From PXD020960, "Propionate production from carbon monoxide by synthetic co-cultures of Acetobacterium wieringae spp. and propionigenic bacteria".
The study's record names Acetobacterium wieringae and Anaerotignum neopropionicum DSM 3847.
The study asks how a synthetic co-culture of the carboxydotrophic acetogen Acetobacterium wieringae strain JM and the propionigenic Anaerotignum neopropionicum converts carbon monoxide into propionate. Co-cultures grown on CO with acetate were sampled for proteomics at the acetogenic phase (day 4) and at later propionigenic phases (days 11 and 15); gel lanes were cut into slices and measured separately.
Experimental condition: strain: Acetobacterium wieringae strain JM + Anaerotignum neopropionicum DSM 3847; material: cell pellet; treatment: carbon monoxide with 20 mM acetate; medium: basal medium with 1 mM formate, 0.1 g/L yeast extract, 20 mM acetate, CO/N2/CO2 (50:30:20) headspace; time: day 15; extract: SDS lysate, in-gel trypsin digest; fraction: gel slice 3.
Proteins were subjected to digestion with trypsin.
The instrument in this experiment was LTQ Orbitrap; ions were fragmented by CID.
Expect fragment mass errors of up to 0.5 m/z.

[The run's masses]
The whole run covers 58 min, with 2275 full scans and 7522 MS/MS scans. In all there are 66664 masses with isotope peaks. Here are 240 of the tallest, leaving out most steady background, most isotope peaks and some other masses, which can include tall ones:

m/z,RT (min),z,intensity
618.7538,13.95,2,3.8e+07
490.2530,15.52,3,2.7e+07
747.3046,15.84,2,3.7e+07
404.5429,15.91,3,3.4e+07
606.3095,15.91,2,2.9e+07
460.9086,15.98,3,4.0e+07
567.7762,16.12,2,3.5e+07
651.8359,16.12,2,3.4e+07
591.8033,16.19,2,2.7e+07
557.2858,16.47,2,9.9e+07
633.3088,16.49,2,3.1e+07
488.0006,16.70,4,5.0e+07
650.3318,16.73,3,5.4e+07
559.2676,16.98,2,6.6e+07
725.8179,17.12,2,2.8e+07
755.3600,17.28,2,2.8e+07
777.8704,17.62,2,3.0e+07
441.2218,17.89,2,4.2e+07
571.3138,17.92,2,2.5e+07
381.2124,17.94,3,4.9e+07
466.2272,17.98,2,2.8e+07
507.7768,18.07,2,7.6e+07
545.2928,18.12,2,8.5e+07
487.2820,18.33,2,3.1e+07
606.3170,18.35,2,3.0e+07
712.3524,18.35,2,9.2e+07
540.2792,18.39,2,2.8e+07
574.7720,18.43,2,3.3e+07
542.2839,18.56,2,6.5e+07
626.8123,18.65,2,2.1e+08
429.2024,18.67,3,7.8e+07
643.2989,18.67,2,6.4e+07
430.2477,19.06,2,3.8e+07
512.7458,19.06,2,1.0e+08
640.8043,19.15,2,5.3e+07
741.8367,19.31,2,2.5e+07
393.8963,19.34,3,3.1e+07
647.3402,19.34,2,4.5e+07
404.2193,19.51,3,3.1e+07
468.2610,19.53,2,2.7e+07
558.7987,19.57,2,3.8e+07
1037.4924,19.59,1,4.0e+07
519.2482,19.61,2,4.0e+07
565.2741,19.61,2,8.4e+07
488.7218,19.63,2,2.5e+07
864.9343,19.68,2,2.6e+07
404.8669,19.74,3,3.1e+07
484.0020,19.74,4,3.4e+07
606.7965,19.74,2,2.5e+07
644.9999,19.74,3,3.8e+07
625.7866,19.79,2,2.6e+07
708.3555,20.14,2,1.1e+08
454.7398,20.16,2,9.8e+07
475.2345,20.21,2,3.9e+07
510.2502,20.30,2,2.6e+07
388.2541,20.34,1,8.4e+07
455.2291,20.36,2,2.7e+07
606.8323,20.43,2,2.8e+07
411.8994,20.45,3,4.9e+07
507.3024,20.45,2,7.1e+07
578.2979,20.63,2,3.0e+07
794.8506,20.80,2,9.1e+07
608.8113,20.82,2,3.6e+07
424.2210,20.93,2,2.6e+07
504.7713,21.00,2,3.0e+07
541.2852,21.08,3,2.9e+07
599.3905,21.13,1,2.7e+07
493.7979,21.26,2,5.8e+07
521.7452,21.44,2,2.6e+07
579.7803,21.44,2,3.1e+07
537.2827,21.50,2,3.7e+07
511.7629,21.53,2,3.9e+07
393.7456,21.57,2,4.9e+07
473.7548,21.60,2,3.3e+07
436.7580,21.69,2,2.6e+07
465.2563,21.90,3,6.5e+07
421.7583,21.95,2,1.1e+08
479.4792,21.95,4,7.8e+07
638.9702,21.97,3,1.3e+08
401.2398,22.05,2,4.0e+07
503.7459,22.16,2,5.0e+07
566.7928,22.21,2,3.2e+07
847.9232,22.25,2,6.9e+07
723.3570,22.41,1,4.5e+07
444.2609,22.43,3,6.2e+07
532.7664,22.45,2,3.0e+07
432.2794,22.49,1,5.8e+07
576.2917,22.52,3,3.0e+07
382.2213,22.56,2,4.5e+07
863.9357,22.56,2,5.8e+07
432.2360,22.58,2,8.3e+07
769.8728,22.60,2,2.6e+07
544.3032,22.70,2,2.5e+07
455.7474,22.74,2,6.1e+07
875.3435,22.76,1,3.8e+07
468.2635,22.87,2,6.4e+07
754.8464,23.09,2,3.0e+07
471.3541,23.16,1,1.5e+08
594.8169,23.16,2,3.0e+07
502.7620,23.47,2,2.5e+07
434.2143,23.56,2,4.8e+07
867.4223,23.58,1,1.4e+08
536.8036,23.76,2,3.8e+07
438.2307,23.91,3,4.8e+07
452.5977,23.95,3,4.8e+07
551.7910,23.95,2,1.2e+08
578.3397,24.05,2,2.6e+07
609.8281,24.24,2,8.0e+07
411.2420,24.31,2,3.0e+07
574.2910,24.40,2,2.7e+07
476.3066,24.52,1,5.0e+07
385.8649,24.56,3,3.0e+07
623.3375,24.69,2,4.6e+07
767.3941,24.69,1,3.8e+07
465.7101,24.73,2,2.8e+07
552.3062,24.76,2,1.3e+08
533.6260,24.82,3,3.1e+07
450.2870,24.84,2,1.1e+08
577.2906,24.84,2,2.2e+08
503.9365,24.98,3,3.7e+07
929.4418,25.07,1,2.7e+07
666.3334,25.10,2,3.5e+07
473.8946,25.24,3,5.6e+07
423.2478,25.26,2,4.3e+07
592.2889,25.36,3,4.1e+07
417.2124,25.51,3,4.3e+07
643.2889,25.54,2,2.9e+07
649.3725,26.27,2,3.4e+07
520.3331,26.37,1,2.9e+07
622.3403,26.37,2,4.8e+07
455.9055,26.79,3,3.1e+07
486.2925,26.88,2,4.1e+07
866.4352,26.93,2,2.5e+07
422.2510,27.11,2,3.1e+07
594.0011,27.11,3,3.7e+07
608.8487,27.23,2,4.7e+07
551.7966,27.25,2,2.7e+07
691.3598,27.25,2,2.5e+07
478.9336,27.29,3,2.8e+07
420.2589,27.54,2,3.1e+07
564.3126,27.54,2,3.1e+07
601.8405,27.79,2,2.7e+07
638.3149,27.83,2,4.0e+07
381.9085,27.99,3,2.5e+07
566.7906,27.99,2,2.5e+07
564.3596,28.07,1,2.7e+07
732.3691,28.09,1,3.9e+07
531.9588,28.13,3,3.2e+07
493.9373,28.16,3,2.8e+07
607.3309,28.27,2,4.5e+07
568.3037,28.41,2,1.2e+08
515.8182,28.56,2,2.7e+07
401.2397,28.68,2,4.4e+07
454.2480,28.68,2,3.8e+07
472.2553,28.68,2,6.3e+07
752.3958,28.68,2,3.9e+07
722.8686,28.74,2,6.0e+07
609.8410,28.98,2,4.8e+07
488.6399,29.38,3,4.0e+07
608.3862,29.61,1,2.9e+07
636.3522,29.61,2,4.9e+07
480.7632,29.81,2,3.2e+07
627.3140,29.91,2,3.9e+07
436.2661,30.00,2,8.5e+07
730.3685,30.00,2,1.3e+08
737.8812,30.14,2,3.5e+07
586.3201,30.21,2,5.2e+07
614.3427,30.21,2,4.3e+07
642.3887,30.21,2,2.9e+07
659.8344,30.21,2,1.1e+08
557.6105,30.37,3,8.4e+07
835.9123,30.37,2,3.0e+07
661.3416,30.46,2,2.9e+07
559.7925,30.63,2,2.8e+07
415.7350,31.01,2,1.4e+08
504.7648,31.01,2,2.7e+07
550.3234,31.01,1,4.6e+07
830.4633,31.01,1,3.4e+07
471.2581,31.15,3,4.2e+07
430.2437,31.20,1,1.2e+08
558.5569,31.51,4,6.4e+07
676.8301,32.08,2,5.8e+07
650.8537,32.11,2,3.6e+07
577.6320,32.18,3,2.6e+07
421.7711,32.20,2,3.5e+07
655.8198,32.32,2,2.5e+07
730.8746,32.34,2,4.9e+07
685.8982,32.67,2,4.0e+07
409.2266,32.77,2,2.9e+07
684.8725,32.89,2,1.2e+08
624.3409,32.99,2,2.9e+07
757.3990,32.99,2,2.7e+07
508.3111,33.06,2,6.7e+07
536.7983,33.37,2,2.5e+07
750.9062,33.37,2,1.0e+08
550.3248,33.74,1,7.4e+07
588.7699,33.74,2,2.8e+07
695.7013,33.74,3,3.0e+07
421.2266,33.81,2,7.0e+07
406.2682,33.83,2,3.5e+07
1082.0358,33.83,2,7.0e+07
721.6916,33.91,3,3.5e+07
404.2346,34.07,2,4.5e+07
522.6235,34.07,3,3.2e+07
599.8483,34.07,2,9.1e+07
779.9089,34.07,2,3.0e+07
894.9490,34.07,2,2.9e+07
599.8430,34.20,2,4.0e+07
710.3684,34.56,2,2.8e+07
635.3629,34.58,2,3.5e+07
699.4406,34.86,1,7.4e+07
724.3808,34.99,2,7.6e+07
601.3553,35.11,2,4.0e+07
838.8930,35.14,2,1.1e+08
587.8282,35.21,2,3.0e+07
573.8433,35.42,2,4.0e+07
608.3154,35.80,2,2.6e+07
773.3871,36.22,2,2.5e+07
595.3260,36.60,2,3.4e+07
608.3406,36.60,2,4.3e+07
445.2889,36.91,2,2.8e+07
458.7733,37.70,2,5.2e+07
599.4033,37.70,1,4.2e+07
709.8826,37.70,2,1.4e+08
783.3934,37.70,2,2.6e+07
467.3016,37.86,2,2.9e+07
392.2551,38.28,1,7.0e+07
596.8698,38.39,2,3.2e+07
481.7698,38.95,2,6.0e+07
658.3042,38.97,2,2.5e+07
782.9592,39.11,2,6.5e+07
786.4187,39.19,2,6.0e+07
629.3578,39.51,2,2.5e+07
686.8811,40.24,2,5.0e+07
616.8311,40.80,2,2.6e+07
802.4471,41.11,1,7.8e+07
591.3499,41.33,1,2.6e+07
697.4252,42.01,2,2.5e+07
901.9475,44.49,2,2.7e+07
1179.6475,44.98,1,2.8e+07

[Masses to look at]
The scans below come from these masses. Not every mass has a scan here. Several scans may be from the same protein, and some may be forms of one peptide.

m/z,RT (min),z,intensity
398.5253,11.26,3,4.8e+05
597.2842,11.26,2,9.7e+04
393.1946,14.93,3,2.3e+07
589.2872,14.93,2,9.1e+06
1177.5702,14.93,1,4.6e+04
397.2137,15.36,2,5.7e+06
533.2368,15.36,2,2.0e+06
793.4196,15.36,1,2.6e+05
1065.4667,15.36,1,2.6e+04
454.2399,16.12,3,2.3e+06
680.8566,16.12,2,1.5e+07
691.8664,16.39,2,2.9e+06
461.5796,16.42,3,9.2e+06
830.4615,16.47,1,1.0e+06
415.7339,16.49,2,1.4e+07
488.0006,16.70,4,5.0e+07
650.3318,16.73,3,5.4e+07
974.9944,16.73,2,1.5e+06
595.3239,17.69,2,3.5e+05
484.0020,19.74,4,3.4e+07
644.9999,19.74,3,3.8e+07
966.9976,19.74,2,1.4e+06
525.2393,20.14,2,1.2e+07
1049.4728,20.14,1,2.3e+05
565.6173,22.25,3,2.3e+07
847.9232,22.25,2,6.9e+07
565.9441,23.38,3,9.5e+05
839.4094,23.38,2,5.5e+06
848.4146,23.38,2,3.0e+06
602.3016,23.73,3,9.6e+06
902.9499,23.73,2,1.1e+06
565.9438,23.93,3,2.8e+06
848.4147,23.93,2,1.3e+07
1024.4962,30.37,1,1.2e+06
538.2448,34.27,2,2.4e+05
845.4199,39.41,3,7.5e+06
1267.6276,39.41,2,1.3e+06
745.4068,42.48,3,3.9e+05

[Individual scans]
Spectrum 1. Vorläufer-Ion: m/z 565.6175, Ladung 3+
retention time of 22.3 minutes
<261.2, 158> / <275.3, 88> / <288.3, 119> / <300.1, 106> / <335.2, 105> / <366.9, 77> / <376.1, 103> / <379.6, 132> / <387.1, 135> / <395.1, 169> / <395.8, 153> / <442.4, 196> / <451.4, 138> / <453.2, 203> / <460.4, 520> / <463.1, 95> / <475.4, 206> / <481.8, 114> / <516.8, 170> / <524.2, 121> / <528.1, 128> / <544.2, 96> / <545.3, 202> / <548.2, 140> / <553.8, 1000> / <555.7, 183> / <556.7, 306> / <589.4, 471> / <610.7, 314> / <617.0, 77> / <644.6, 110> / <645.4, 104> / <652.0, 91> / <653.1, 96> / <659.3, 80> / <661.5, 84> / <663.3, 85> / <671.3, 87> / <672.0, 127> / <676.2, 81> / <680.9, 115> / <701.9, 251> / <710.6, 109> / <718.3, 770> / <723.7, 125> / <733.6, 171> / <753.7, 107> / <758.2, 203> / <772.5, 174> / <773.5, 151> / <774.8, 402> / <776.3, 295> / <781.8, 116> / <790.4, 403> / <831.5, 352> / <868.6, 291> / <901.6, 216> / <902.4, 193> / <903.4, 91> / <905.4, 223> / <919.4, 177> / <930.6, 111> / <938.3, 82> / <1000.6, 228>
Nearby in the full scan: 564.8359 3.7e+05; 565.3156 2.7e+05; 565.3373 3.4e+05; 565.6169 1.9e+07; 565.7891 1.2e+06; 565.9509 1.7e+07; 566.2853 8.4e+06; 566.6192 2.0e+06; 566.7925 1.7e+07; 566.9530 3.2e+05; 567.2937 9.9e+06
Peak labels: 275.3 y2+, 475.4 y4+, 676.2 y6+, 733.6 y7+, 790.4 y8+, 395.8 y8++, 919.4 y9+, 460.4 y9++, 516.8 y10++, 617.0 y12++, 680.9 y13++, 335.2 b3+, 463.1 b4+, 663.3 b6+, 776.3 b7+, 905.4 b8+, 453.2 b8++, 481.8 b9++, 610.7 b12++, 661.5 b13++, 774.8 b15++, 659.3 y6-NH3+, 544.2 b5-H2O+ or y5-H2O+, 545.3 b5-NH3+ or y5-NH3+
Proposed peptide: NGYQVTIEGGNSTVQK [fairly high, 95%]
Source protein: Type II secretion system protein (FXB42_03750, A0A5D0WTF1, Acetobacterium wieringae)

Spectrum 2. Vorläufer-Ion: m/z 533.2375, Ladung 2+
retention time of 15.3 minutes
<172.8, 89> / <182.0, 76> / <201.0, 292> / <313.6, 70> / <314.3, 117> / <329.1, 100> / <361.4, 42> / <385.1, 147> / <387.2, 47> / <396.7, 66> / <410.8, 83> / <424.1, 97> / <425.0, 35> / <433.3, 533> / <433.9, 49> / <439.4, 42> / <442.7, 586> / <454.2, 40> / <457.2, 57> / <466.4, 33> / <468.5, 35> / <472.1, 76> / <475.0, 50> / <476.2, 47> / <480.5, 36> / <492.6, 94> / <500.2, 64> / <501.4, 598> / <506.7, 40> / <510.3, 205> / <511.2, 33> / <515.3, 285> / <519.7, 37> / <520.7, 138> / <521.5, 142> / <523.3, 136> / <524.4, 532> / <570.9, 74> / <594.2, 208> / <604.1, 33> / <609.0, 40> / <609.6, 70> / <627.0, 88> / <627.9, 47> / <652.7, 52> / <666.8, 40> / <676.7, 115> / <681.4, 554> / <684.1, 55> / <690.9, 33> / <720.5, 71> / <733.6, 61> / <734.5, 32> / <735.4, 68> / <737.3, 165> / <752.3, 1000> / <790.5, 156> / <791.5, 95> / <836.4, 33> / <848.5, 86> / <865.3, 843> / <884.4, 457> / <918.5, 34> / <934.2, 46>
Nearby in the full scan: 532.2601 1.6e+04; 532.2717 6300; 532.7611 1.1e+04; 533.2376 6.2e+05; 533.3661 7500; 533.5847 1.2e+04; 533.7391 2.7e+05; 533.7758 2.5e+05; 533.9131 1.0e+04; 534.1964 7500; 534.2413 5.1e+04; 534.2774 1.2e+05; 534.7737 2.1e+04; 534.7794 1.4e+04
Peak labels: 182.0 y1+, 329.1 y2+, 457.2 y3+, 594.2 y4+, 681.4 y5+, 752.3 y6+, 865.3 y7+, 433.3 y7++, 201.0 b2+, 314.3 b3+, 385.1 b4+, 737.3 b7+, 884.4 b8+, 442.7 b8++, 848.5 y7-NH3+, 454.2 b5-H2O+, 524.4 prec-H2O++
Proposed peptide: AEIASHQM[+15.9949]Y [high, 99%]
Source protein: Type II secretion system protein (FXB42_03750, A0A5D0WTF1, Acetobacterium wieringae)

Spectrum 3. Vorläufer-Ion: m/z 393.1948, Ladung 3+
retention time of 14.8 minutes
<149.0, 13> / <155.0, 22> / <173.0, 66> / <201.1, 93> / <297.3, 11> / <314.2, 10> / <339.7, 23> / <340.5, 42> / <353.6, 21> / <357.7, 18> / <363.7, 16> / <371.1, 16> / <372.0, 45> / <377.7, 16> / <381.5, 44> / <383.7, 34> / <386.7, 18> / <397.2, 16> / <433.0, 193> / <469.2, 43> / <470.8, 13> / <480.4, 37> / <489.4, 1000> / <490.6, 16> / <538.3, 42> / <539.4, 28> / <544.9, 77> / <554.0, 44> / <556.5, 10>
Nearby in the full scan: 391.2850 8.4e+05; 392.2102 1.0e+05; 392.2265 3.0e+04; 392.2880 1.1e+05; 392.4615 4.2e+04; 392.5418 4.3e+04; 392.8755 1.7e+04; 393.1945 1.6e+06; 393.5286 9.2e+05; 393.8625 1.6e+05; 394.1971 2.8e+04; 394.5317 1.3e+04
Peak labels: 353.6 y5++, 433.0 y7++, 489.4 y8++, 554.0 y9++, 201.1 b2+, 173.0 a2+
Proposed peptide: AEIASHQMYK [high, 99%]
Source protein: Type II secretion system protein (FXB42_03750, A0A5D0WTF1, Acetobacterium wieringae)

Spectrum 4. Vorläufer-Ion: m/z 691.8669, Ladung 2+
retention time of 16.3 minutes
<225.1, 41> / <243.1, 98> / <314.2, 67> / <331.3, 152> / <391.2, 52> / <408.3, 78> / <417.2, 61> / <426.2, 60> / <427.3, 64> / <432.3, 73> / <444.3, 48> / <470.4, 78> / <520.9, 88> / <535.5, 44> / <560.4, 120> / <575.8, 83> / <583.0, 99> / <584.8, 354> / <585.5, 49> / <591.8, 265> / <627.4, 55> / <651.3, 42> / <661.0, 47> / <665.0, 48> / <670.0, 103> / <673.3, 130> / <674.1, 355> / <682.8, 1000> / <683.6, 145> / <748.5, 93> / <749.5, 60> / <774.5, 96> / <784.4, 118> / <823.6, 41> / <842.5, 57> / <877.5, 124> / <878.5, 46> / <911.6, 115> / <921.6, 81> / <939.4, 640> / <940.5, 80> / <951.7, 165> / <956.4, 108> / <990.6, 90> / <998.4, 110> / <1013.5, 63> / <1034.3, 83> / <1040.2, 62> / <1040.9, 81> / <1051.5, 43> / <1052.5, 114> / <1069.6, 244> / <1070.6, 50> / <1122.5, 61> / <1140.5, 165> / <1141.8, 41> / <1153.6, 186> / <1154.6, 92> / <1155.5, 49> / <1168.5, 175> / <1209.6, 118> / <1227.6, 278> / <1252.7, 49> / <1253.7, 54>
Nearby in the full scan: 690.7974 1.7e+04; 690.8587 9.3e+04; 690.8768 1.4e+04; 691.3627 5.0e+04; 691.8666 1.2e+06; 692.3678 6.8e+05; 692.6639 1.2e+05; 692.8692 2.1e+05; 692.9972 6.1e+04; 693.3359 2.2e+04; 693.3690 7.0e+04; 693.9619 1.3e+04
Peak labels: 243.1 y2+, 314.2 y3+, 427.3 y4+, 627.4 y6+, 842.5 y8+, 939.4 y9+, 520.9 y10++, 1168.5 y12+, 584.8 y12++, 444.3 b5+, 956.4 b10+, 1069.6 b11+, 1140.5 b12+, 1227.6 b13+, 225.1 y2-H2O+, 575.8 y12-H2O++, 426.2 b5-H2O+, 1051.5 b11-H2O+, 1052.5 b11-NH3+, 1122.5 b12-H2O+, 1209.6 b13-H2O+, 682.8 prec-H2O++, 940.5 y9+ 13C, 1070.6 b11+ 13C
Proposed peptide: TLGATPSKAEIASH [high, 99%]
Source protein: Type II secretion system protein (FXB42_03750, A0A5D0WTF1, Acetobacterium wieringae)

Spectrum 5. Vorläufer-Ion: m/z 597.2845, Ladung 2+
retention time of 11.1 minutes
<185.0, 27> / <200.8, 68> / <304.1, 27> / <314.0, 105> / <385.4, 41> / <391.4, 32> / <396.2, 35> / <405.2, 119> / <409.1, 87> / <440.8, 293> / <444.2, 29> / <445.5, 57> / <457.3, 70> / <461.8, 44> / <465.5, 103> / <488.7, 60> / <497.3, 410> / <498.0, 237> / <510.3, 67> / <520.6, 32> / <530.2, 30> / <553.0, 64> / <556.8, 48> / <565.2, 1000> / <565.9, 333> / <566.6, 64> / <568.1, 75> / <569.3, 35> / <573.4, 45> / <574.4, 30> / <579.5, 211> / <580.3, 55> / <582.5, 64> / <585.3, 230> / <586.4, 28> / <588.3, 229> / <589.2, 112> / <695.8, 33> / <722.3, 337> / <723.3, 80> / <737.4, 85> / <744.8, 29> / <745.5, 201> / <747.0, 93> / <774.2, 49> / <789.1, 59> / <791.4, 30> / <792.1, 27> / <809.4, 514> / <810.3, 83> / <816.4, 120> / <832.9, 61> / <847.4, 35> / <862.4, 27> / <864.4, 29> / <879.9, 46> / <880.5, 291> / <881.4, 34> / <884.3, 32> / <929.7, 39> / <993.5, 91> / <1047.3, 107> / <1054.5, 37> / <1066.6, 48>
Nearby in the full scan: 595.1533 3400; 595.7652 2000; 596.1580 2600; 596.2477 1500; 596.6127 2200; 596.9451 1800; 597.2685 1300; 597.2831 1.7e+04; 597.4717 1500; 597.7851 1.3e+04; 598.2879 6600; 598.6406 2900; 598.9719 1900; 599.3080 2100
Compared with scan 2, this peptide measures about 128.09 Da heavier. Shared peaks include that scan's b4+, b7+ and b8+. Shifted by that mass: that scan's y2+ to 457.3 (y3+ here), y3+ to 585.3 (y4+ here), y4+ to 722.3 (y5+ here), y5+ to 809.4 (y6+ here), y6+ to 880.5 (y7+ here).
Peak labels: 457.3 y3+, 585.3 y4+, 722.3 y5+, 809.4 y6+, 405.2 y6++, 880.5 y7+, 440.8 y7++, 993.5 y8+, 497.3 y8++, 385.4 b4+, 737.4 b7+, 884.3 b8+, 1047.3 b9+, 791.4 y6-H2O+, 862.4 y7-H2O+, 444.2 a5+, 588.3 prec-H2O++, 586.4 y4+ 13C, 723.3 y5+ 13C, 810.3 y6+ 13C, 881.4 y7+ 13C
Proposed peptide: AEIASHQM[+15.9949]YK [high, 99%]
Source protein: Type II secretion system protein (FXB42_03750, A0A5D0WTF1, Acetobacterium wieringae)

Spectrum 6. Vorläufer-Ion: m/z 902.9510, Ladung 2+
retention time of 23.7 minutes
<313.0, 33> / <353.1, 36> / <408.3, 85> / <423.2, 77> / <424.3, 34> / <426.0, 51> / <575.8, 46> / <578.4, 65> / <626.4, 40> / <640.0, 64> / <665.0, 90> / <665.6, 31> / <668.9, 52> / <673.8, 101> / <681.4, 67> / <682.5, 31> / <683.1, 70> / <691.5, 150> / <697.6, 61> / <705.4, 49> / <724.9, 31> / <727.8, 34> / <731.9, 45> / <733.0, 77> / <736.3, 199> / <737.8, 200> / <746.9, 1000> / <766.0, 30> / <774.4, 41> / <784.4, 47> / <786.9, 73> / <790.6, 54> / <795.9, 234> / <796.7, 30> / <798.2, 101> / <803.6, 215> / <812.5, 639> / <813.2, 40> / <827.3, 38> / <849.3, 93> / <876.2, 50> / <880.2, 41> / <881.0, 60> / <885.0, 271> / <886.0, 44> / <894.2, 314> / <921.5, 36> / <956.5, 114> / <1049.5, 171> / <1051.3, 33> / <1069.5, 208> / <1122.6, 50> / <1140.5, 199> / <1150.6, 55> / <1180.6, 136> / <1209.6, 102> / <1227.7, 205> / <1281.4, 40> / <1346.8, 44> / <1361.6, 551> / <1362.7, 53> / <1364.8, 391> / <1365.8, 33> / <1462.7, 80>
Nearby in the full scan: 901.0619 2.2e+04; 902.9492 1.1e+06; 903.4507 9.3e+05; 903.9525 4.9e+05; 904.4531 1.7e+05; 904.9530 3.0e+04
Relative to scan 4, this peptide measures about 422.17 Da heavier. The peaks in common include scan 4's b10+, b11+, b12+ and b13+. Moved by the same mass: scan 4's y2+ to 665.0 (y5+ here), y3+ to 736.3 (y6+ here), y4+ to 849.3 (y7+ here), y6+ to 1049.5 (y9+ here), y9+ to 1361.6 (y12+ here).
Peak labels: 313.0 y2+, 578.4 y4+, 665.0 y5+, 736.3 y6+, 849.3 y7+, 1049.5 y9+, 1361.6 y12+, 681.4 y12++, 1462.7 y13+, 731.9 y13++, 795.9 y15++, 827.3 b9+, 956.5 b10+, 1069.5 b11+, 1140.5 b12+, 1227.7 b13+, 1364.8 b14+, 746.9 b15++, 812.5 b16++, 423.2 y3-H2O+, 1122.6 b12-H2O+, 1209.6 b13-H2O+, 1346.8 b14-H2O+, 894.2 prec-H2O++, 1362.7 y12+ 13C, 1365.8 b14+ 13C
Proposed peptide: TLGATPSKAEIASHQMY [high, 99%]
Source protein: Type II secretion system protein (FXB42_03750, A0A5D0WTF1, Acetobacterium wieringae)

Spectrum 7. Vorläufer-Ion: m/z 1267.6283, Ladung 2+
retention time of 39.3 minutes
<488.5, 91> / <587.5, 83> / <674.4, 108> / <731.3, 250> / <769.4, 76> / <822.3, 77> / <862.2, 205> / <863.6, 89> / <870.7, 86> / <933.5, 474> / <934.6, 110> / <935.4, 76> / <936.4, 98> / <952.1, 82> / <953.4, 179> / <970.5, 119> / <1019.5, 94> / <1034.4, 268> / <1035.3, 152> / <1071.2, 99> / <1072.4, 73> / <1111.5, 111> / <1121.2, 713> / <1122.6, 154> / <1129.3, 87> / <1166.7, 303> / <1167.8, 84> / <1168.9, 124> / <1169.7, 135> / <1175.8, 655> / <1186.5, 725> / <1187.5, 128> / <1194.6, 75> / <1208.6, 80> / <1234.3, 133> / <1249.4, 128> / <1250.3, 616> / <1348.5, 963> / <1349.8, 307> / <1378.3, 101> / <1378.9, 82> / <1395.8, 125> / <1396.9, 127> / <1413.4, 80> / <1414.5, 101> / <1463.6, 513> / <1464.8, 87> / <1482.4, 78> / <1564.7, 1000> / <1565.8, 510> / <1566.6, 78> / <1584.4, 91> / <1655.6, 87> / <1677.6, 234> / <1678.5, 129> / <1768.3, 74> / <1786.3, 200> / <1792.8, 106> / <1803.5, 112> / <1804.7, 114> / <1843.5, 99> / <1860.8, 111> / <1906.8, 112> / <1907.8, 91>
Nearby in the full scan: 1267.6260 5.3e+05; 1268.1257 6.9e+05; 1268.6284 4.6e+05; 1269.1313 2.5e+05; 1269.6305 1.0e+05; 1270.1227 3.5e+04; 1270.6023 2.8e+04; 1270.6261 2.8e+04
Peak labels: 587.5 y5+, 674.4 y6+, 731.3 y7+, 862.2 y8+, 933.5 y9+, 1034.4 y10+, 1121.2 y11+, 1234.3 y12+, 1348.5 y14+, 1463.6 y15+, 1564.7 y16+, 1677.6 y17+, 1792.8 y18+, 1906.8 y19+, 1175.8 y24++, 970.5 b10+, 1071.2 b11+, 1186.5 b12+, 1413.4 b15+, 1803.5 b19+, 1860.8 b20+, 953.4 b10-NH3+, 1482.4 b16-H2O+, 1655.6 b18-NH3+, 1843.5 b20-NH3+, 934.6 y9+ 13C, 1035.3 y10+ 13C, 1187.5 b12+ 13C, 1464.8 y15+ 13C, 1565.8 y16+ 13C, 1678.5 y17+ 13C, 1804.7 b19+ 13C, 1907.8 y19+ 13C
Proposed peptide: IAGNNGTNDITDGGLSTAMGSVEVIK [high, 99%]
Source protein: Type II secretion system protein (FXB42_03750, A0A5D0WTF1, Acetobacterium wieringae)

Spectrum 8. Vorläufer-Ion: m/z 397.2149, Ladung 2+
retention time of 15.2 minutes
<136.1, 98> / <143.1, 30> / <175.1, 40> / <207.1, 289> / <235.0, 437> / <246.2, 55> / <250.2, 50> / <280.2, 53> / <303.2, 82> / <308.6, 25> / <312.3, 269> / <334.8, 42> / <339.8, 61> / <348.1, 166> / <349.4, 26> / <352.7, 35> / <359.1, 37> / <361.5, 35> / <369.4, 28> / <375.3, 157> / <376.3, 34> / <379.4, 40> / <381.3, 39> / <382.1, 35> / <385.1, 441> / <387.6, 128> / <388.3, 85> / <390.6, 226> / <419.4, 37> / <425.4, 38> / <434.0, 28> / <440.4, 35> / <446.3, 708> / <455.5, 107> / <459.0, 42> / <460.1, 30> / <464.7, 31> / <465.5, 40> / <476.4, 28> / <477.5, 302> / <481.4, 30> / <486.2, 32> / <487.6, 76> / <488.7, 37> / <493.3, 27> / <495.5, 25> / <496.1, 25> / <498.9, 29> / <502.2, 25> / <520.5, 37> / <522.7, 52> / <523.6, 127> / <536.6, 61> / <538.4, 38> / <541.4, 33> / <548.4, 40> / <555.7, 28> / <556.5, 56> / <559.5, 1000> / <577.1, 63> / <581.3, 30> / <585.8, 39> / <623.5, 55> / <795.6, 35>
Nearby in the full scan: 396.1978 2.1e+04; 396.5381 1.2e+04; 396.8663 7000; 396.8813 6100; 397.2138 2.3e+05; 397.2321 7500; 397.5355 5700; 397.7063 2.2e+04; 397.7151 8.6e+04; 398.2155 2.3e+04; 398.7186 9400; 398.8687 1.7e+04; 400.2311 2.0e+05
Peak labels: 175.1 y1+, 246.2 y2+, 375.3 y3+, 446.3 y4+, 559.5 y5+, 235.0 b2+, 348.1 b3+, 419.4 b4+, 548.4 b5+, 541.4 y5-H2O+, 207.1 a2+, 388.3 prec-H2O++, 136.1 imm Y, 376.3 y3+ 13C
Proposed peptide: AYIAEAR [high, 99%]
Source protein: Type II secretion system protein (FXB42_03750, A0A5D0WTF1, Acetobacterium wieringae)

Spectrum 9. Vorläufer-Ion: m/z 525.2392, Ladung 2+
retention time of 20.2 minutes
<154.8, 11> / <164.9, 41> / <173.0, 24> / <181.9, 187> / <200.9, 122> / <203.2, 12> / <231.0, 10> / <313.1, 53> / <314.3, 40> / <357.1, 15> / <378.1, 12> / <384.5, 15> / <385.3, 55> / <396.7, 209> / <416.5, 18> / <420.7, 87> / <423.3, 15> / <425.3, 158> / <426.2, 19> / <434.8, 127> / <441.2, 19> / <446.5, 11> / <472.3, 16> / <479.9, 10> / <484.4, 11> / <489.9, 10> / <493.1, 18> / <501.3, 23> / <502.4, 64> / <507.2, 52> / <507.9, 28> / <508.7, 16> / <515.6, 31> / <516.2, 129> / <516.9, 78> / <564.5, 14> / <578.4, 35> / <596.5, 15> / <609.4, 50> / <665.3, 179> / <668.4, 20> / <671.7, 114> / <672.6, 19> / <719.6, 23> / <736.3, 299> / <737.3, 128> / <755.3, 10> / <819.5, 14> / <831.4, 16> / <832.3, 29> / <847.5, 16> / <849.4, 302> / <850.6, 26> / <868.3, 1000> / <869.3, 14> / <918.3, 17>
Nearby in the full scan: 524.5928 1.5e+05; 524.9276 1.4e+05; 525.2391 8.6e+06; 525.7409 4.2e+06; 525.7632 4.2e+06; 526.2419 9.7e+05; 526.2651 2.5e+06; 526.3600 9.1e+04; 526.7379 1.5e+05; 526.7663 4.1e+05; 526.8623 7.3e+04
Compared with scan 2, the neutral mass is about 16.00 Da lighter. The peaks in common include scan 2's b2+, b4+ and y1+. Shifted by that mass, divided by the ion's charge: that scan's b8+ to 868.3, b8++ to 434.8, y2+ to 313.1, y4+ to 578.4, y5+ to 665.3.
Peak labels: 181.9 y1+, 313.1 y2+, 578.4 y4+, 665.3 y5+, 736.3 y6+, 849.4 y7+, 425.3 y7++, 200.9 b2+, 385.3 b4+, 609.4 b6+, 868.3 b8+, 434.8 b8++, 832.3 y7-NH3+, 173.0 a2+, 516.2 prec-H2O++, 869.3 b8+ 13C
Proposed peptide: AEIASHQMY [high, 99%]
Source protein: Type II secretion system protein (FXB42_03750, A0A5D0WTF1, Acetobacterium wieringae)

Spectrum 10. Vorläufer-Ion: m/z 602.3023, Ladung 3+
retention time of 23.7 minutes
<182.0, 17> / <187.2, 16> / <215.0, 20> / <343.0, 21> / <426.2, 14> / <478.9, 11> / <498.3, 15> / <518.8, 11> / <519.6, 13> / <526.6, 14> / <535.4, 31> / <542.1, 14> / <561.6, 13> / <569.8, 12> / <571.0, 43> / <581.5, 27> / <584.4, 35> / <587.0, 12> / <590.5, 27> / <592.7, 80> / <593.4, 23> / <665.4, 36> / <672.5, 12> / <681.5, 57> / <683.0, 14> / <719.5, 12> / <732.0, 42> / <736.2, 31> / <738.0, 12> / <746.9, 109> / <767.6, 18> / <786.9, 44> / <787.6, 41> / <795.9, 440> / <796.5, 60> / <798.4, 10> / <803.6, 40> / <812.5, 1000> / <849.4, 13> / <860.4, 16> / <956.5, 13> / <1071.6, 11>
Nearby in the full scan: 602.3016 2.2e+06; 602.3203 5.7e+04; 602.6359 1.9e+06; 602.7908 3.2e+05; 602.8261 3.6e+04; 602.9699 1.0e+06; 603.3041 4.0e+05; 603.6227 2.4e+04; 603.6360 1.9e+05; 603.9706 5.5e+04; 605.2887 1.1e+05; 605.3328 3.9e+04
The same neutral mass as scan 6, at another charge and at about the same time. Shared peaks include that scan's b15++, b16++, y5+, y6+, y12++, y13++ and y15++.
Peak labels: 665.4 y5+, 736.2 y6+, 681.5 y12++, 732.0 y13++, 795.9 y15++, 343.0 b4+, 535.4 b11++, 571.0 b12++, 746.9 b15++, 812.5 b16++, 786.9 y15-H2O++, 803.6 b16-H2O++
Proposed peptide: TLGATPSKAEIASHQMY [high, 99%]
Source protein: Type II secretion system protein (FXB42_03750, A0A5D0WTF1, Acetobacterium wieringae)

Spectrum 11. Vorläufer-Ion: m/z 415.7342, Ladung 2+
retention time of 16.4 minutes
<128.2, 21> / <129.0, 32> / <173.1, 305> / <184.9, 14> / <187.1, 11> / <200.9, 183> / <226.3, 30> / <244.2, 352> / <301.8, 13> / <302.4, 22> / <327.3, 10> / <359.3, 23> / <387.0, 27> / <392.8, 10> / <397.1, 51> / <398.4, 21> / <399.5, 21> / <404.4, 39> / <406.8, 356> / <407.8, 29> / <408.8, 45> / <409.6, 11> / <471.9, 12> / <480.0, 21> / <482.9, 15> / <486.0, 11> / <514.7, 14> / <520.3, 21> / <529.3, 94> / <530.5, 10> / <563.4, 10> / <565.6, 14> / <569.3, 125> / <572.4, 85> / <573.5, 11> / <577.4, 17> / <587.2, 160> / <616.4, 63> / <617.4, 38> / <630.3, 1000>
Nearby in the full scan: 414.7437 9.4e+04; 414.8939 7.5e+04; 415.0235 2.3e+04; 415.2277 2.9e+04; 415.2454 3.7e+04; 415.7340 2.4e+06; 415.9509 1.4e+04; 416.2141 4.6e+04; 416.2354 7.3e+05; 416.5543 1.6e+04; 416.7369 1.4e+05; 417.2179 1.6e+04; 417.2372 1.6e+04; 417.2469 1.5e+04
Peak labels: 244.2 y2+, 359.3 y3+, 529.3 y5+, 630.3 y6+, 200.9 b2+, 587.2 b6+, 129.0 y1-H2O+, 226.3 y2-H2O+, 397.1 b4-H2O+, 569.3 b6-H2O+, 173.1 a2+, 406.8 prec-H2O++
Proposed peptide: TVTIGDPK [fairly high, 95%]
Source protein: Type II secretion system protein (FXB42_03750, A0A5D0WTF1, Acetobacterium wieringae)

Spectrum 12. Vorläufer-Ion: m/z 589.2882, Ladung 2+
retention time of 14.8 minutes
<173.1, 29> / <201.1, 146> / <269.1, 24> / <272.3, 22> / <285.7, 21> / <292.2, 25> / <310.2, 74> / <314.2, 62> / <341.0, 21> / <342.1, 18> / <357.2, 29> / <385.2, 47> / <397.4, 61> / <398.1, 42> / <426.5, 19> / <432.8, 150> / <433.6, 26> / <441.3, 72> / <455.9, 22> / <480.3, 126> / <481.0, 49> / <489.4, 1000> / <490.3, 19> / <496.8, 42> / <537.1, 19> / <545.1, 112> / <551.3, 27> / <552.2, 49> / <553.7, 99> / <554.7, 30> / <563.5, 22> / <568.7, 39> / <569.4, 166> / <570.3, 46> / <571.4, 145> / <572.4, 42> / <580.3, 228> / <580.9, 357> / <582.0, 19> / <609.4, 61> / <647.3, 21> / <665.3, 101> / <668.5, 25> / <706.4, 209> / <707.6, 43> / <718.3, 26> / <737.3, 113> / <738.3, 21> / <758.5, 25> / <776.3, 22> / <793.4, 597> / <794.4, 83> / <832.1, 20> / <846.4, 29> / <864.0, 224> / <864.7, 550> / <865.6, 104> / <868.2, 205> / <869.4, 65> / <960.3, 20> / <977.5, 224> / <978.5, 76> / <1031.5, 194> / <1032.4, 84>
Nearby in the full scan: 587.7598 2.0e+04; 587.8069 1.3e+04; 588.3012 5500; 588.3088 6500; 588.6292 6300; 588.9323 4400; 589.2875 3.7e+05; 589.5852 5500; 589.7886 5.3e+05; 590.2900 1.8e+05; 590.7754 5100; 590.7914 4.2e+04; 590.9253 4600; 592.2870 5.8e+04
The same neutral mass as scan 3, at another charge and at about the same time. Recurring here: scan 3's b2+, y7++, y8++ and y9++.
Peak labels: 310.2 y2+, 441.3 y3+, 569.4 y4+, 706.4 y5+, 793.4 y6+, 397.4 y6++, 864.7 y7+, 432.8 y7++, 977.5 y8+, 489.4 y8++, 553.7 y9++, 201.1 b2+, 314.2 b3+, 385.2 b4+, 609.4 b6+, 737.3 b7+, 868.2 b8+, 1031.5 b9+, 292.2 y2-H2O+, 551.3 y4-H2O+, 552.2 y4-NH3+, 776.3 y6-NH3+, 846.4 y7-H2O+, 480.3 y8-H2O++, 173.1 a2+, 357.2 a4+, 580.3 prec-H2O++, 570.3 y4+ 13C, 707.6 y5+ 13C, 738.3 b7+ 13C, 794.4 y6+ 13C, 865.6 y7+ 13C, 978.5 y8+ 13C, 1032.4 b9+ 13C
Proposed peptide: AEIASHQMYK [high, 99%]
Source protein: Type II secretion system protein (FXB42_03750, A0A5D0WTF1, Acetobacterium wieringae)

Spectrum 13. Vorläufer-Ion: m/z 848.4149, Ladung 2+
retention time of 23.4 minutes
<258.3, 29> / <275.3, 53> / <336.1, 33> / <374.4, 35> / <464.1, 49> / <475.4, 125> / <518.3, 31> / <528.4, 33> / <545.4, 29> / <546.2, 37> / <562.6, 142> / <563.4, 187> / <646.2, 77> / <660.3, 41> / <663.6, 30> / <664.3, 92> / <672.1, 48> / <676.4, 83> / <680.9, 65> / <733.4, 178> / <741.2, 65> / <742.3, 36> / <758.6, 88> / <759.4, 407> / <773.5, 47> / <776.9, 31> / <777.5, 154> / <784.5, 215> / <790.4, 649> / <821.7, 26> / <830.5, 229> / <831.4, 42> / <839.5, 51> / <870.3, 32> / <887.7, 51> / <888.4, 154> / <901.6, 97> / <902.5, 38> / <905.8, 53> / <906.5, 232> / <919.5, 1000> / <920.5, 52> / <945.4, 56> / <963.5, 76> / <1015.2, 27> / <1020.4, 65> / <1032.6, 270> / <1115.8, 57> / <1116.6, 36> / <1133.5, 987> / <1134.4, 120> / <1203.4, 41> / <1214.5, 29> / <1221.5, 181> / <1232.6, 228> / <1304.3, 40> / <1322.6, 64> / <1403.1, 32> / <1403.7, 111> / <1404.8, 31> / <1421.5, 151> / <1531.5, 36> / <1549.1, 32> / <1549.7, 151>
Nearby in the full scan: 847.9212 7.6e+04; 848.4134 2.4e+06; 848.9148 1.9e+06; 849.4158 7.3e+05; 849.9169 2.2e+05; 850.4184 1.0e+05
Relative to scan 1, this peptide measures about 0.98 Da heavier. Recurring here: that scan's y2+, y4+, y6+, y7+, y8+, y9+ and y13++.
Peak labels: 275.3 y2+, 374.4 y3+, 475.4 y4+, 562.6 y5+, 676.4 y6+, 733.4 y7+, 790.4 y8+, 919.5 y9+, 1032.6 y10+, 1133.5 y11+, 1232.6 y12+, 680.9 y13++, 336.1 b3+, 464.1 b4+, 563.4 b5+, 664.3 b6+, 777.5 b7+, 906.5 b8+, 963.5 b9+, 1020.4 b10+, 1221.5 b12+, 1322.6 b13+, 1421.5 b14+, 1549.7 b15+, 258.3 y2-NH3+, 773.5 y8-NH3+, 901.6 y9-H2O+, 546.2 b5-NH3+, 646.2 b6-H2O+, 759.4 b7-H2O+, 888.4 b8-H2O+, 945.4 b9-H2O+, 1403.7 b14-H2O+, 839.5 prec-H2O++, 920.5 y9+ 13C, 1404.8 b14-H2O+ 13C
Proposed peptide: N[+0.9840]GYQVTIEGGNSTVQK [high, 99%]
Source protein: Type II secretion system protein (FXB42_03750, A0A5D0WTF1, Acetobacterium wieringae)

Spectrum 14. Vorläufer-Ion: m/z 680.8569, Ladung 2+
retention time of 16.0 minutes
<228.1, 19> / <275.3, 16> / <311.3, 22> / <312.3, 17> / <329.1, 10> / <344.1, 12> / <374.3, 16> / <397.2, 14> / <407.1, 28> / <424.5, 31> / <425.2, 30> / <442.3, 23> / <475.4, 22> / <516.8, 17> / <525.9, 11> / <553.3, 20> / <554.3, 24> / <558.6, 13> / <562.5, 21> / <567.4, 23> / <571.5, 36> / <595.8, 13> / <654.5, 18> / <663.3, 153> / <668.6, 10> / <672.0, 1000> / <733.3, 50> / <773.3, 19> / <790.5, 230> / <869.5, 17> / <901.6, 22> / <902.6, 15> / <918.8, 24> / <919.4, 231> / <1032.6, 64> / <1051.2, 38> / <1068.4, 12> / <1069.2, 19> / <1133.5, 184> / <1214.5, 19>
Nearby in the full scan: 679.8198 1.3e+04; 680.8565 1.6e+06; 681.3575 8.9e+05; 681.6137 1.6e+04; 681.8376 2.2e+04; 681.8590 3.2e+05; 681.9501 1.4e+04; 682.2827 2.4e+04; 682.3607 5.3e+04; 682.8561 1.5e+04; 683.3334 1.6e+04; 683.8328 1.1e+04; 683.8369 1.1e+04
Relative to scan 1, this peptide measures about 334.13 Da lighter. The peaks in common include scan 1's y4+, y7+, y8+ and y9+. Moved by the same mass: scan 1's b7+ to 442.3 (b4+ here), b8+ to 571.5 (b5+ here).
Peak labels: 374.3 y3+, 475.4 y4+, 562.5 y5+, 733.3 y7+, 790.5 y8+, 919.4 y9+, 1032.6 y10+, 1133.5 y11+, 567.4 y11++, 442.3 b4+, 571.5 b5+, 901.6 y9-H2O+, 311.3 b3-H2O+, 425.2 b4-NH3+, 554.3 b5-NH3+, 672.0 prec-H2O++, 902.6 y9-H2O+ 13C
Proposed peptide: QVTIEGGNSTVQK [high, 99%]
Source protein: Type II secretion system protein (FXB42_03750, A0A5D0WTF1, Acetobacterium wieringae)

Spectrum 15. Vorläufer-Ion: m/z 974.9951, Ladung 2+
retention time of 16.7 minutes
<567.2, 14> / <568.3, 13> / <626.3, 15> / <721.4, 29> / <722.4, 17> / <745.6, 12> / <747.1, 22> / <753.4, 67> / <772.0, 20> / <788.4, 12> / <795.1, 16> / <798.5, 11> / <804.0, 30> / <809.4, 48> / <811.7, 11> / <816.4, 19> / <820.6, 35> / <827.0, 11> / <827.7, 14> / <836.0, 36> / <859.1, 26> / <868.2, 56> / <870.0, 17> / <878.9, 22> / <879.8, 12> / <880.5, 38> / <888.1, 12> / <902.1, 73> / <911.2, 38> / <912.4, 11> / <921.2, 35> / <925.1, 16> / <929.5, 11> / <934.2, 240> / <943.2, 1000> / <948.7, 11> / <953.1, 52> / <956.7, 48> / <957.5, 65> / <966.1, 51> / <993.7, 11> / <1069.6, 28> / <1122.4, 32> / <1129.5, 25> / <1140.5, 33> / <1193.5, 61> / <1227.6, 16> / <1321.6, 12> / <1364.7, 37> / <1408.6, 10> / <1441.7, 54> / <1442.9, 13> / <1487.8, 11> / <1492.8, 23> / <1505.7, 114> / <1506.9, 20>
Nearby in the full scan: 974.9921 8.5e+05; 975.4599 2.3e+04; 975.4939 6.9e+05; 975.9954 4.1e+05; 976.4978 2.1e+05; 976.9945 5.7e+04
Compared with scan 5, the neutral mass is about 755.42 Da heavier. Shared peaks include that scan's y7+. Moved by the same mass: that scan's b4+ to 1140.5 (b12+ here), b7+ to 1492.8 (b15+ here).
Peak labels: 880.5 y7+, 1193.5 y10+, 1505.7 y13+, 753.4 y13++, 804.0 y14++, 868.2 y16++, 956.7 b10+, 1069.6 b11+, 1140.5 b12+, 1364.7 b14+, 1492.8 b15+, 966.1 prec-H2O++, 1506.9 y13+ 13C
Proposed peptide: TLGATPSKAEIASHQM[+15.9949]YK [high, 99%]
Source protein: Type II secretion system protein (FXB42_03750, A0A5D0WTF1, Acetobacterium wieringae)

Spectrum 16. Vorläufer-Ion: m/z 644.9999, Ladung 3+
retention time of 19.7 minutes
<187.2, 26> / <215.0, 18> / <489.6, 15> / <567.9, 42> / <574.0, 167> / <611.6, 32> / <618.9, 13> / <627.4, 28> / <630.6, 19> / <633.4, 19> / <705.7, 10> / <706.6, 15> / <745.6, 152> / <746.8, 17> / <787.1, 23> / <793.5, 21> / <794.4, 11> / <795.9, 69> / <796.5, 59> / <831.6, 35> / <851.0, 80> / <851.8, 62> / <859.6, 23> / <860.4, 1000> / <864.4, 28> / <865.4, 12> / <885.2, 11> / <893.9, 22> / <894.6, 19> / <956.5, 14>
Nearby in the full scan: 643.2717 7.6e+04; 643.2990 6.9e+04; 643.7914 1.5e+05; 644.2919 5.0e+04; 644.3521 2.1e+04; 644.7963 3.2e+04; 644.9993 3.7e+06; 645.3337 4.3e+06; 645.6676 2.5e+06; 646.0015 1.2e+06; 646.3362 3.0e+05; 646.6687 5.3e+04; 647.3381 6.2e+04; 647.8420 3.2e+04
Against scan 15, this peptide measures about 16.00 Da lighter. Shared peaks include scan 15's b10+. Moved by the same mass, divided by the ion's charge: that scan's y7+ to 864.4, y13++ to 745.6, y14++ to 795.9, y16++ to 860.4.
Peak labels: 793.5 y6+, 864.4 y7+, 745.6 y13++, 795.9 y14++, 831.6 y15++, 860.4 y16++, 574.0 y16+++, 611.6 y17+++, 956.5 b10+, 893.9 b17++, 787.1 y14-H2O++, 851.0 y16-H2O++, 187.2 a2+, 794.4 y6+ 13C, 865.4 y7+ 13C
Proposed peptide: TLGATPSKAEIASHQMYK [high, 99%]
Source protein: Type II secretion system protein (FXB42_03750, A0A5D0WTF1, Acetobacterium wieringae)

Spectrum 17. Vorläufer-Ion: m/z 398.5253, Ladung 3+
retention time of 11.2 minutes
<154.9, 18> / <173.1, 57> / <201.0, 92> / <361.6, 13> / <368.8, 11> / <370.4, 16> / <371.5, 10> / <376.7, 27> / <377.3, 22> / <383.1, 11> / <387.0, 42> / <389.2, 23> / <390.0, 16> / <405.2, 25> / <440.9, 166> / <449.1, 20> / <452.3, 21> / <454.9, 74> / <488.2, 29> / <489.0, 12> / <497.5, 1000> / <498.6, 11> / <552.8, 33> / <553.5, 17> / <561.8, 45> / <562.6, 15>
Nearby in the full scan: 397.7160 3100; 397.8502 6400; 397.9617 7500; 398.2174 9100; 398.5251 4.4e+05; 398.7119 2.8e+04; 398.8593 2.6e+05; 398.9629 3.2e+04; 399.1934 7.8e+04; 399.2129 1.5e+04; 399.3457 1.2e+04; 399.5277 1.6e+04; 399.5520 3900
Same neutral mass as scan 5, at another charge and at about the same time. Shared peaks include scan 5's y6++, y7++ and y8++.
Peak labels: 405.2 y6++, 440.9 y7++, 497.5 y8++, 561.8 y9++, 201.0 b2+, 488.2 y8-H2O++, 552.8 y9-H2O++, 173.1 a2+
Proposed peptide: AEIASHQM[+15.9949]YK [high, 99%]
Source protein: Type II secretion system protein (FXB42_03750, A0A5D0WTF1, Acetobacterium wieringae)

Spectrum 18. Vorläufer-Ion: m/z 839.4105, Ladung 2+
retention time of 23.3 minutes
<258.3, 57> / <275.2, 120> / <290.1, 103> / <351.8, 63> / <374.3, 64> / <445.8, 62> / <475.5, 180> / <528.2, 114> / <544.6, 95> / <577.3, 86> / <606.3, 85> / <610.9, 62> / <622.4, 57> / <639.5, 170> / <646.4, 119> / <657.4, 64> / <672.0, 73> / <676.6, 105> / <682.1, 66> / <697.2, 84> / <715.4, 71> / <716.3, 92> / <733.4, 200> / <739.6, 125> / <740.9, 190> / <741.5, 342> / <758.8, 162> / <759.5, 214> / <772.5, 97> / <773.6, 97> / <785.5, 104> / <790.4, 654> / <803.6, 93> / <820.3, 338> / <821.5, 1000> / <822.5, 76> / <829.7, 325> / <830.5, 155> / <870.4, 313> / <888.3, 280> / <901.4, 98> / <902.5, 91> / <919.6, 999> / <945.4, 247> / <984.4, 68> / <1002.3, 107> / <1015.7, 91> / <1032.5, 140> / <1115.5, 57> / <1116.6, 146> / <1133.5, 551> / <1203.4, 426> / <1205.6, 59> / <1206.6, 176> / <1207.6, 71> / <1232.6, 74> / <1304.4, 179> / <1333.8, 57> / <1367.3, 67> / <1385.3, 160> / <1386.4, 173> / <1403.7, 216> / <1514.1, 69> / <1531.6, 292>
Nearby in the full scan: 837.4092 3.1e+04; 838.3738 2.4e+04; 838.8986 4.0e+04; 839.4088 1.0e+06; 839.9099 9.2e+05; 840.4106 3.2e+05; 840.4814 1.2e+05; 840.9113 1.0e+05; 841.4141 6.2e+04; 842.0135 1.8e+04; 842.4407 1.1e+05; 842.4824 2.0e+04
Against scan 1, the neutral mass is about 17.02 Da lighter. Shared peaks include that scan's y2+, y4+, y7+, y8+ and y9+. Moved by the same mass: scan 1's b6+ to 646.4, b7+ to 759.5, b8+ to 888.3.
Peak labels: 275.2 y2+, 374.3 y3+, 475.5 y4+, 733.4 y7+, 790.4 y8+, 919.6 y9+, 1032.5 y10+, 1133.5 y11+, 1232.6 y12+, 646.4 b6+, 759.5 b7+, 888.3 b8+, 945.4 b9+, 1002.3 b10+, 1116.6 b11+, 1203.4 b12+, 1304.4 b13+, 1403.7 b14+, 1531.6 b15+, 258.3 y2-NH3+, 715.4 y7-H2O+, 716.3 y7-NH3+, 901.4 y9-H2O+, 1115.5 y11-H2O+, 672.0 y13-H2O++, 528.2 b5-NH3+, 741.5 b7-H2O+, 870.4 b8-H2O+, 984.4 b10-H2O+, 290.1 a3+, 830.5 prec-H2O++
Proposed peptide: N[-17.0265]GYQVTIEGGNSTVQK [low, 60%] / NGYQ[-17.0265]VTIEGGNSTVQK [very low, 10%]
The doubt is over which residue is modified.
Source protein: Type II secretion system protein (FXB42_03750, A0A5D0WTF1, Acetobacterium wieringae), if the peptide is right

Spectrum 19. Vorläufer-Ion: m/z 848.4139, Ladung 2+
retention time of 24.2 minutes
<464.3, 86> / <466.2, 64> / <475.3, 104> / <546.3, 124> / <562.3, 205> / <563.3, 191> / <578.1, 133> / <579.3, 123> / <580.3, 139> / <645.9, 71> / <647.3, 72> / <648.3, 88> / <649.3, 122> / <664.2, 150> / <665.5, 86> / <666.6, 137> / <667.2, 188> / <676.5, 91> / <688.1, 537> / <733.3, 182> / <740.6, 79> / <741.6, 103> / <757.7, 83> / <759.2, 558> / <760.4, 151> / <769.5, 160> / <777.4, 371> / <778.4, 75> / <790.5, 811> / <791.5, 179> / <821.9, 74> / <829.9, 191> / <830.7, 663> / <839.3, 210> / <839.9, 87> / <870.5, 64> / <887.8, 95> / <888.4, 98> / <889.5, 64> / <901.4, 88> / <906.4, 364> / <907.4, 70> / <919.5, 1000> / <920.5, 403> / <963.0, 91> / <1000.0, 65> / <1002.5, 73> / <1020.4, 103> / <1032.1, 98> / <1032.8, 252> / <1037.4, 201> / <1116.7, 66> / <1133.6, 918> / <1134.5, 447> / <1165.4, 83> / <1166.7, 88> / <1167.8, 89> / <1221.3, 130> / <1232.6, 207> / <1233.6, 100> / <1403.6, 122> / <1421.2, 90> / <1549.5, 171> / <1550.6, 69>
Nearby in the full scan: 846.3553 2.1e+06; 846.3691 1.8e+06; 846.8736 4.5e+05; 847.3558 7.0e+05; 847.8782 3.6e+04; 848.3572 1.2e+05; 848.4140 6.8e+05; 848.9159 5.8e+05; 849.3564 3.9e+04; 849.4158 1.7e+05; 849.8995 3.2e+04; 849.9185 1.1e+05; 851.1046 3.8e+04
Same precursor as scan 13. Shared peaks include scan 13's y4+, y5+, y6+, y7+, y8+, y9+, y11+ and y12+.
Peak labels: 475.3 y4+, 562.3 y5+, 676.5 y6+, 733.3 y7+, 790.5 y8+, 919.5 y9+, 1133.6 y11+, 1232.6 y12+, 664.2 b6+, 777.4 b7+, 906.4 b8+, 1020.4 b10+, 546.3 b5-NH3+, 647.3 b6-NH3+, 888.4 b8-H2O+, 1002.5 b10-H2O+, 1403.6 b14-H2O+, 839.3 prec-H2O++, 778.4 b7+ 13C, 791.5 y8+ 13C, 907.4 b8+ 13C, 920.5 y9+ 13C, 1233.6 y12+ 13C
Proposed peptide: N[+0.9840]GYQVTIEGGNSTVQK [fairly high, 90%] / NGYQ[+0.9840]VTIEGGNSTVQK [very low, 5%]
The doubt is over which residue is modified.
Source protein: Type II secretion system protein (FXB42_03750, A0A5D0WTF1, Acetobacterium wieringae)

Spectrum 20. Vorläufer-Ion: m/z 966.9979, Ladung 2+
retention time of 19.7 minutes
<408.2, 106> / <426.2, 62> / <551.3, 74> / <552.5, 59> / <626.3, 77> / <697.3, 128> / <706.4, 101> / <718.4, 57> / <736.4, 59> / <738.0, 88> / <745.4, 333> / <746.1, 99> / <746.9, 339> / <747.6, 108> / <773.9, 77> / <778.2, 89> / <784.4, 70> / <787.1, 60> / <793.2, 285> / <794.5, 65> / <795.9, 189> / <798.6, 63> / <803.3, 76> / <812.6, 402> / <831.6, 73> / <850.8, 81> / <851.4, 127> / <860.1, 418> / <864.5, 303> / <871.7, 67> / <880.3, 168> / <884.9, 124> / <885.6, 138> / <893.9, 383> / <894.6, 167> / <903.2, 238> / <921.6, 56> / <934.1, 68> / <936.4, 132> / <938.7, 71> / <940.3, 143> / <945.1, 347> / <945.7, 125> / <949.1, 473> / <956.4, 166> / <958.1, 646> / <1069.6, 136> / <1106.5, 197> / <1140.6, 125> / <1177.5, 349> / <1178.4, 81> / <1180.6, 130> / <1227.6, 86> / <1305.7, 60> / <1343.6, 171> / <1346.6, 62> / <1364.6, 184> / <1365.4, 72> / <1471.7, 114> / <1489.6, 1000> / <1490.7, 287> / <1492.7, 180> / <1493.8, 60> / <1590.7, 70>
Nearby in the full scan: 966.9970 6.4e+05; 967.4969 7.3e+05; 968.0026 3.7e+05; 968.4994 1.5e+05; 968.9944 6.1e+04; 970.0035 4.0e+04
Same neutral mass as scan 16, in a different charge state and at about the same time. Shared peaks include scan 16's b10+, b17++, y6+, y7+, y13++, y14++, y15++ and y16++.
Peak labels: 706.4 y5+, 793.2 y6+, 864.5 y7+, 1106.5 y9+, 1177.5 y10+, 1305.7 y11+, 697.3 y12++, 1489.6 y13+, 745.4 y13++, 1590.7 y14+, 795.9 y14++, 831.6 y15++, 860.1 y16++, 956.4 b10+, 1069.6 b11+, 1140.6 b12+, 1227.6 b13+, 1364.6 b14+, 1492.7 b15+, 746.9 b15++, 812.6 b16++, 893.9 b17++, 551.3 y4-H2O+, 1471.7 y13-H2O+, 736.4 y13-H2O++, 426.2 b5-H2O+, 1346.6 b14-H2O+, 958.1 prec-H2O++, 1178.4 y10+ 13C, 1490.7 y13+ 13C, 1493.8 b15+ 13C
Proposed peptide: TLGATPSKAEIASHQMYK [high, 99%]
Source protein: Type II secretion system protein (FXB42_03750, A0A5D0WTF1, Acetobacterium wieringae)

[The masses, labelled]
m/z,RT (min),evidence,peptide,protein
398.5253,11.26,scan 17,AEIASHQM[+15.9949]YK,Type II secretion system protein (A0A5D0WTF1)
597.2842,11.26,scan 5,AEIASHQM[+15.9949]YK,Type II secretion system protein (A0A5D0WTF1)
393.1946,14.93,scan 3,AEIASHQMYK,Type II secretion system protein (A0A5D0WTF1)
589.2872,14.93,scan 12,AEIASHQMYK,Type II secretion system protein (A0A5D0WTF1)
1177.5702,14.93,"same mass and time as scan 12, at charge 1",AEIASHQMYK,Type II secretion system protein (A0A5D0WTF1)
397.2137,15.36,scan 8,AYIAEAR,Type II secretion system protein (A0A5D0WTF1)
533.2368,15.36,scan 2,AEIASHQM[+15.9949]Y,Type II secretion system protein (A0A5D0WTF1)
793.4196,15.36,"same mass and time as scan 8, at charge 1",AYIAEAR,Type II secretion system protein (A0A5D0WTF1)
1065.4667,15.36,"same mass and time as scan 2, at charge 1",AEIASHQM[+15.9949]Y,Type II secretion system protein (A0A5D0WTF1)
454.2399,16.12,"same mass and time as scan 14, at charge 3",QVTIEGGNSTVQK,Type II secretion system protein (A0A5D0WTF1)
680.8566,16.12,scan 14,QVTIEGGNSTVQK,Type II secretion system protein (A0A5D0WTF1)
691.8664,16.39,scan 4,TLGATPSKAEIASH,Type II secretion system protein (A0A5D0WTF1)
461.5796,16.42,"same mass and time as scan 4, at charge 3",TLGATPSKAEIASH,Type II secretion system protein (A0A5D0WTF1)
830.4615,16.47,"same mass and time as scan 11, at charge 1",TVTIGDPK,Type II secretion system protein (A0A5D0WTF1)
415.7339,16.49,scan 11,TVTIGDPK,Type II secretion system protein (A0A5D0WTF1)
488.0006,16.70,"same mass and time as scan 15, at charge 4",TLGATPSKAEIASHQM[+15.9949]YK,Type II secretion system protein (A0A5D0WTF1)
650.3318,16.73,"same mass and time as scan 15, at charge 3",TLGATPSKAEIASHQM[+15.9949]YK,Type II secretion system protein (A0A5D0WTF1)
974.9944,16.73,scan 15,TLGATPSKAEIASHQM[+15.9949]YK,Type II secretion system protein (A0A5D0WTF1)
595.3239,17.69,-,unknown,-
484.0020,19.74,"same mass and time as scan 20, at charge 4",TLGATPSKAEIASHQMYK,Type II secretion system protein (A0A5D0WTF1)
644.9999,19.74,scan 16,TLGATPSKAEIASHQMYK,Type II secretion system protein (A0A5D0WTF1)
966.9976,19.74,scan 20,TLGATPSKAEIASHQMYK,Type II secretion system protein (A0A5D0WTF1)
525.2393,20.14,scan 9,AEIASHQMY,Type II secretion system protein (A0A5D0WTF1)
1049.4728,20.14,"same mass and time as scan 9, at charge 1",AEIASHQMY,Type II secretion system protein (A0A5D0WTF1)
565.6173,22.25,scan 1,NGYQVTIEGGNSTVQK,Type II secretion system protein (A0A5D0WTF1)
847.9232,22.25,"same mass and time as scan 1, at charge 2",NGYQVTIEGGNSTVQK,Type II secretion system protein (A0A5D0WTF1)
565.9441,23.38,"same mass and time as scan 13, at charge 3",N[+0.9840]GYQVTIEGGNSTVQK,Type II secretion system protein (A0A5D0WTF1)
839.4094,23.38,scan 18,N[-17.0265]GYQVTIEGGNSTVQK (uncertain),"Type II secretion system protein (A0A5D0WTF1), if the peptide is right"
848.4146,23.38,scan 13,N[+0.9840]GYQVTIEGGNSTVQK,Type II secretion system protein (A0A5D0WTF1)
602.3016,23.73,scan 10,TLGATPSKAEIASHQMY,Type II secretion system protein (A0A5D0WTF1)
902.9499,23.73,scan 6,TLGATPSKAEIASHQMY,Type II secretion system protein (A0A5D0WTF1)
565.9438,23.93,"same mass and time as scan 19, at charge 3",N[+0.9840]GYQVTIEGGNSTVQK (site uncertain),Type II secretion system protein (A0A5D0WTF1)
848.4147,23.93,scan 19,N[+0.9840]GYQVTIEGGNSTVQK (site uncertain),Type II secretion system protein (A0A5D0WTF1)
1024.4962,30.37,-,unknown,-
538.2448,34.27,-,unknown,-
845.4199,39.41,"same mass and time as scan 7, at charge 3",IAGNNGTNDITDGGLSTAMGSVEVIK,Type II secretion system protein (A0A5D0WTF1)
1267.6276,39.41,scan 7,IAGNNGTNDITDGGLSTAMGSVEVIK,Type II secretion system protein (A0A5D0WTF1)
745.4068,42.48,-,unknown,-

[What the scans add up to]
- Scans 1, 2, 3, 4, 5, 6, 7, 8, 9, 10, 11, 12, 13, 14, 15, 16, 17, 19 and 20: 10 peptides of Type II secretion system protein (FXB42_03750, A0A5D0WTF1, Acetobacterium wieringae). These scans cover residues 48-54, 68-93, 96-113, 143-150 and 170-185 of its 190 residues. Scan 18 may belong here too.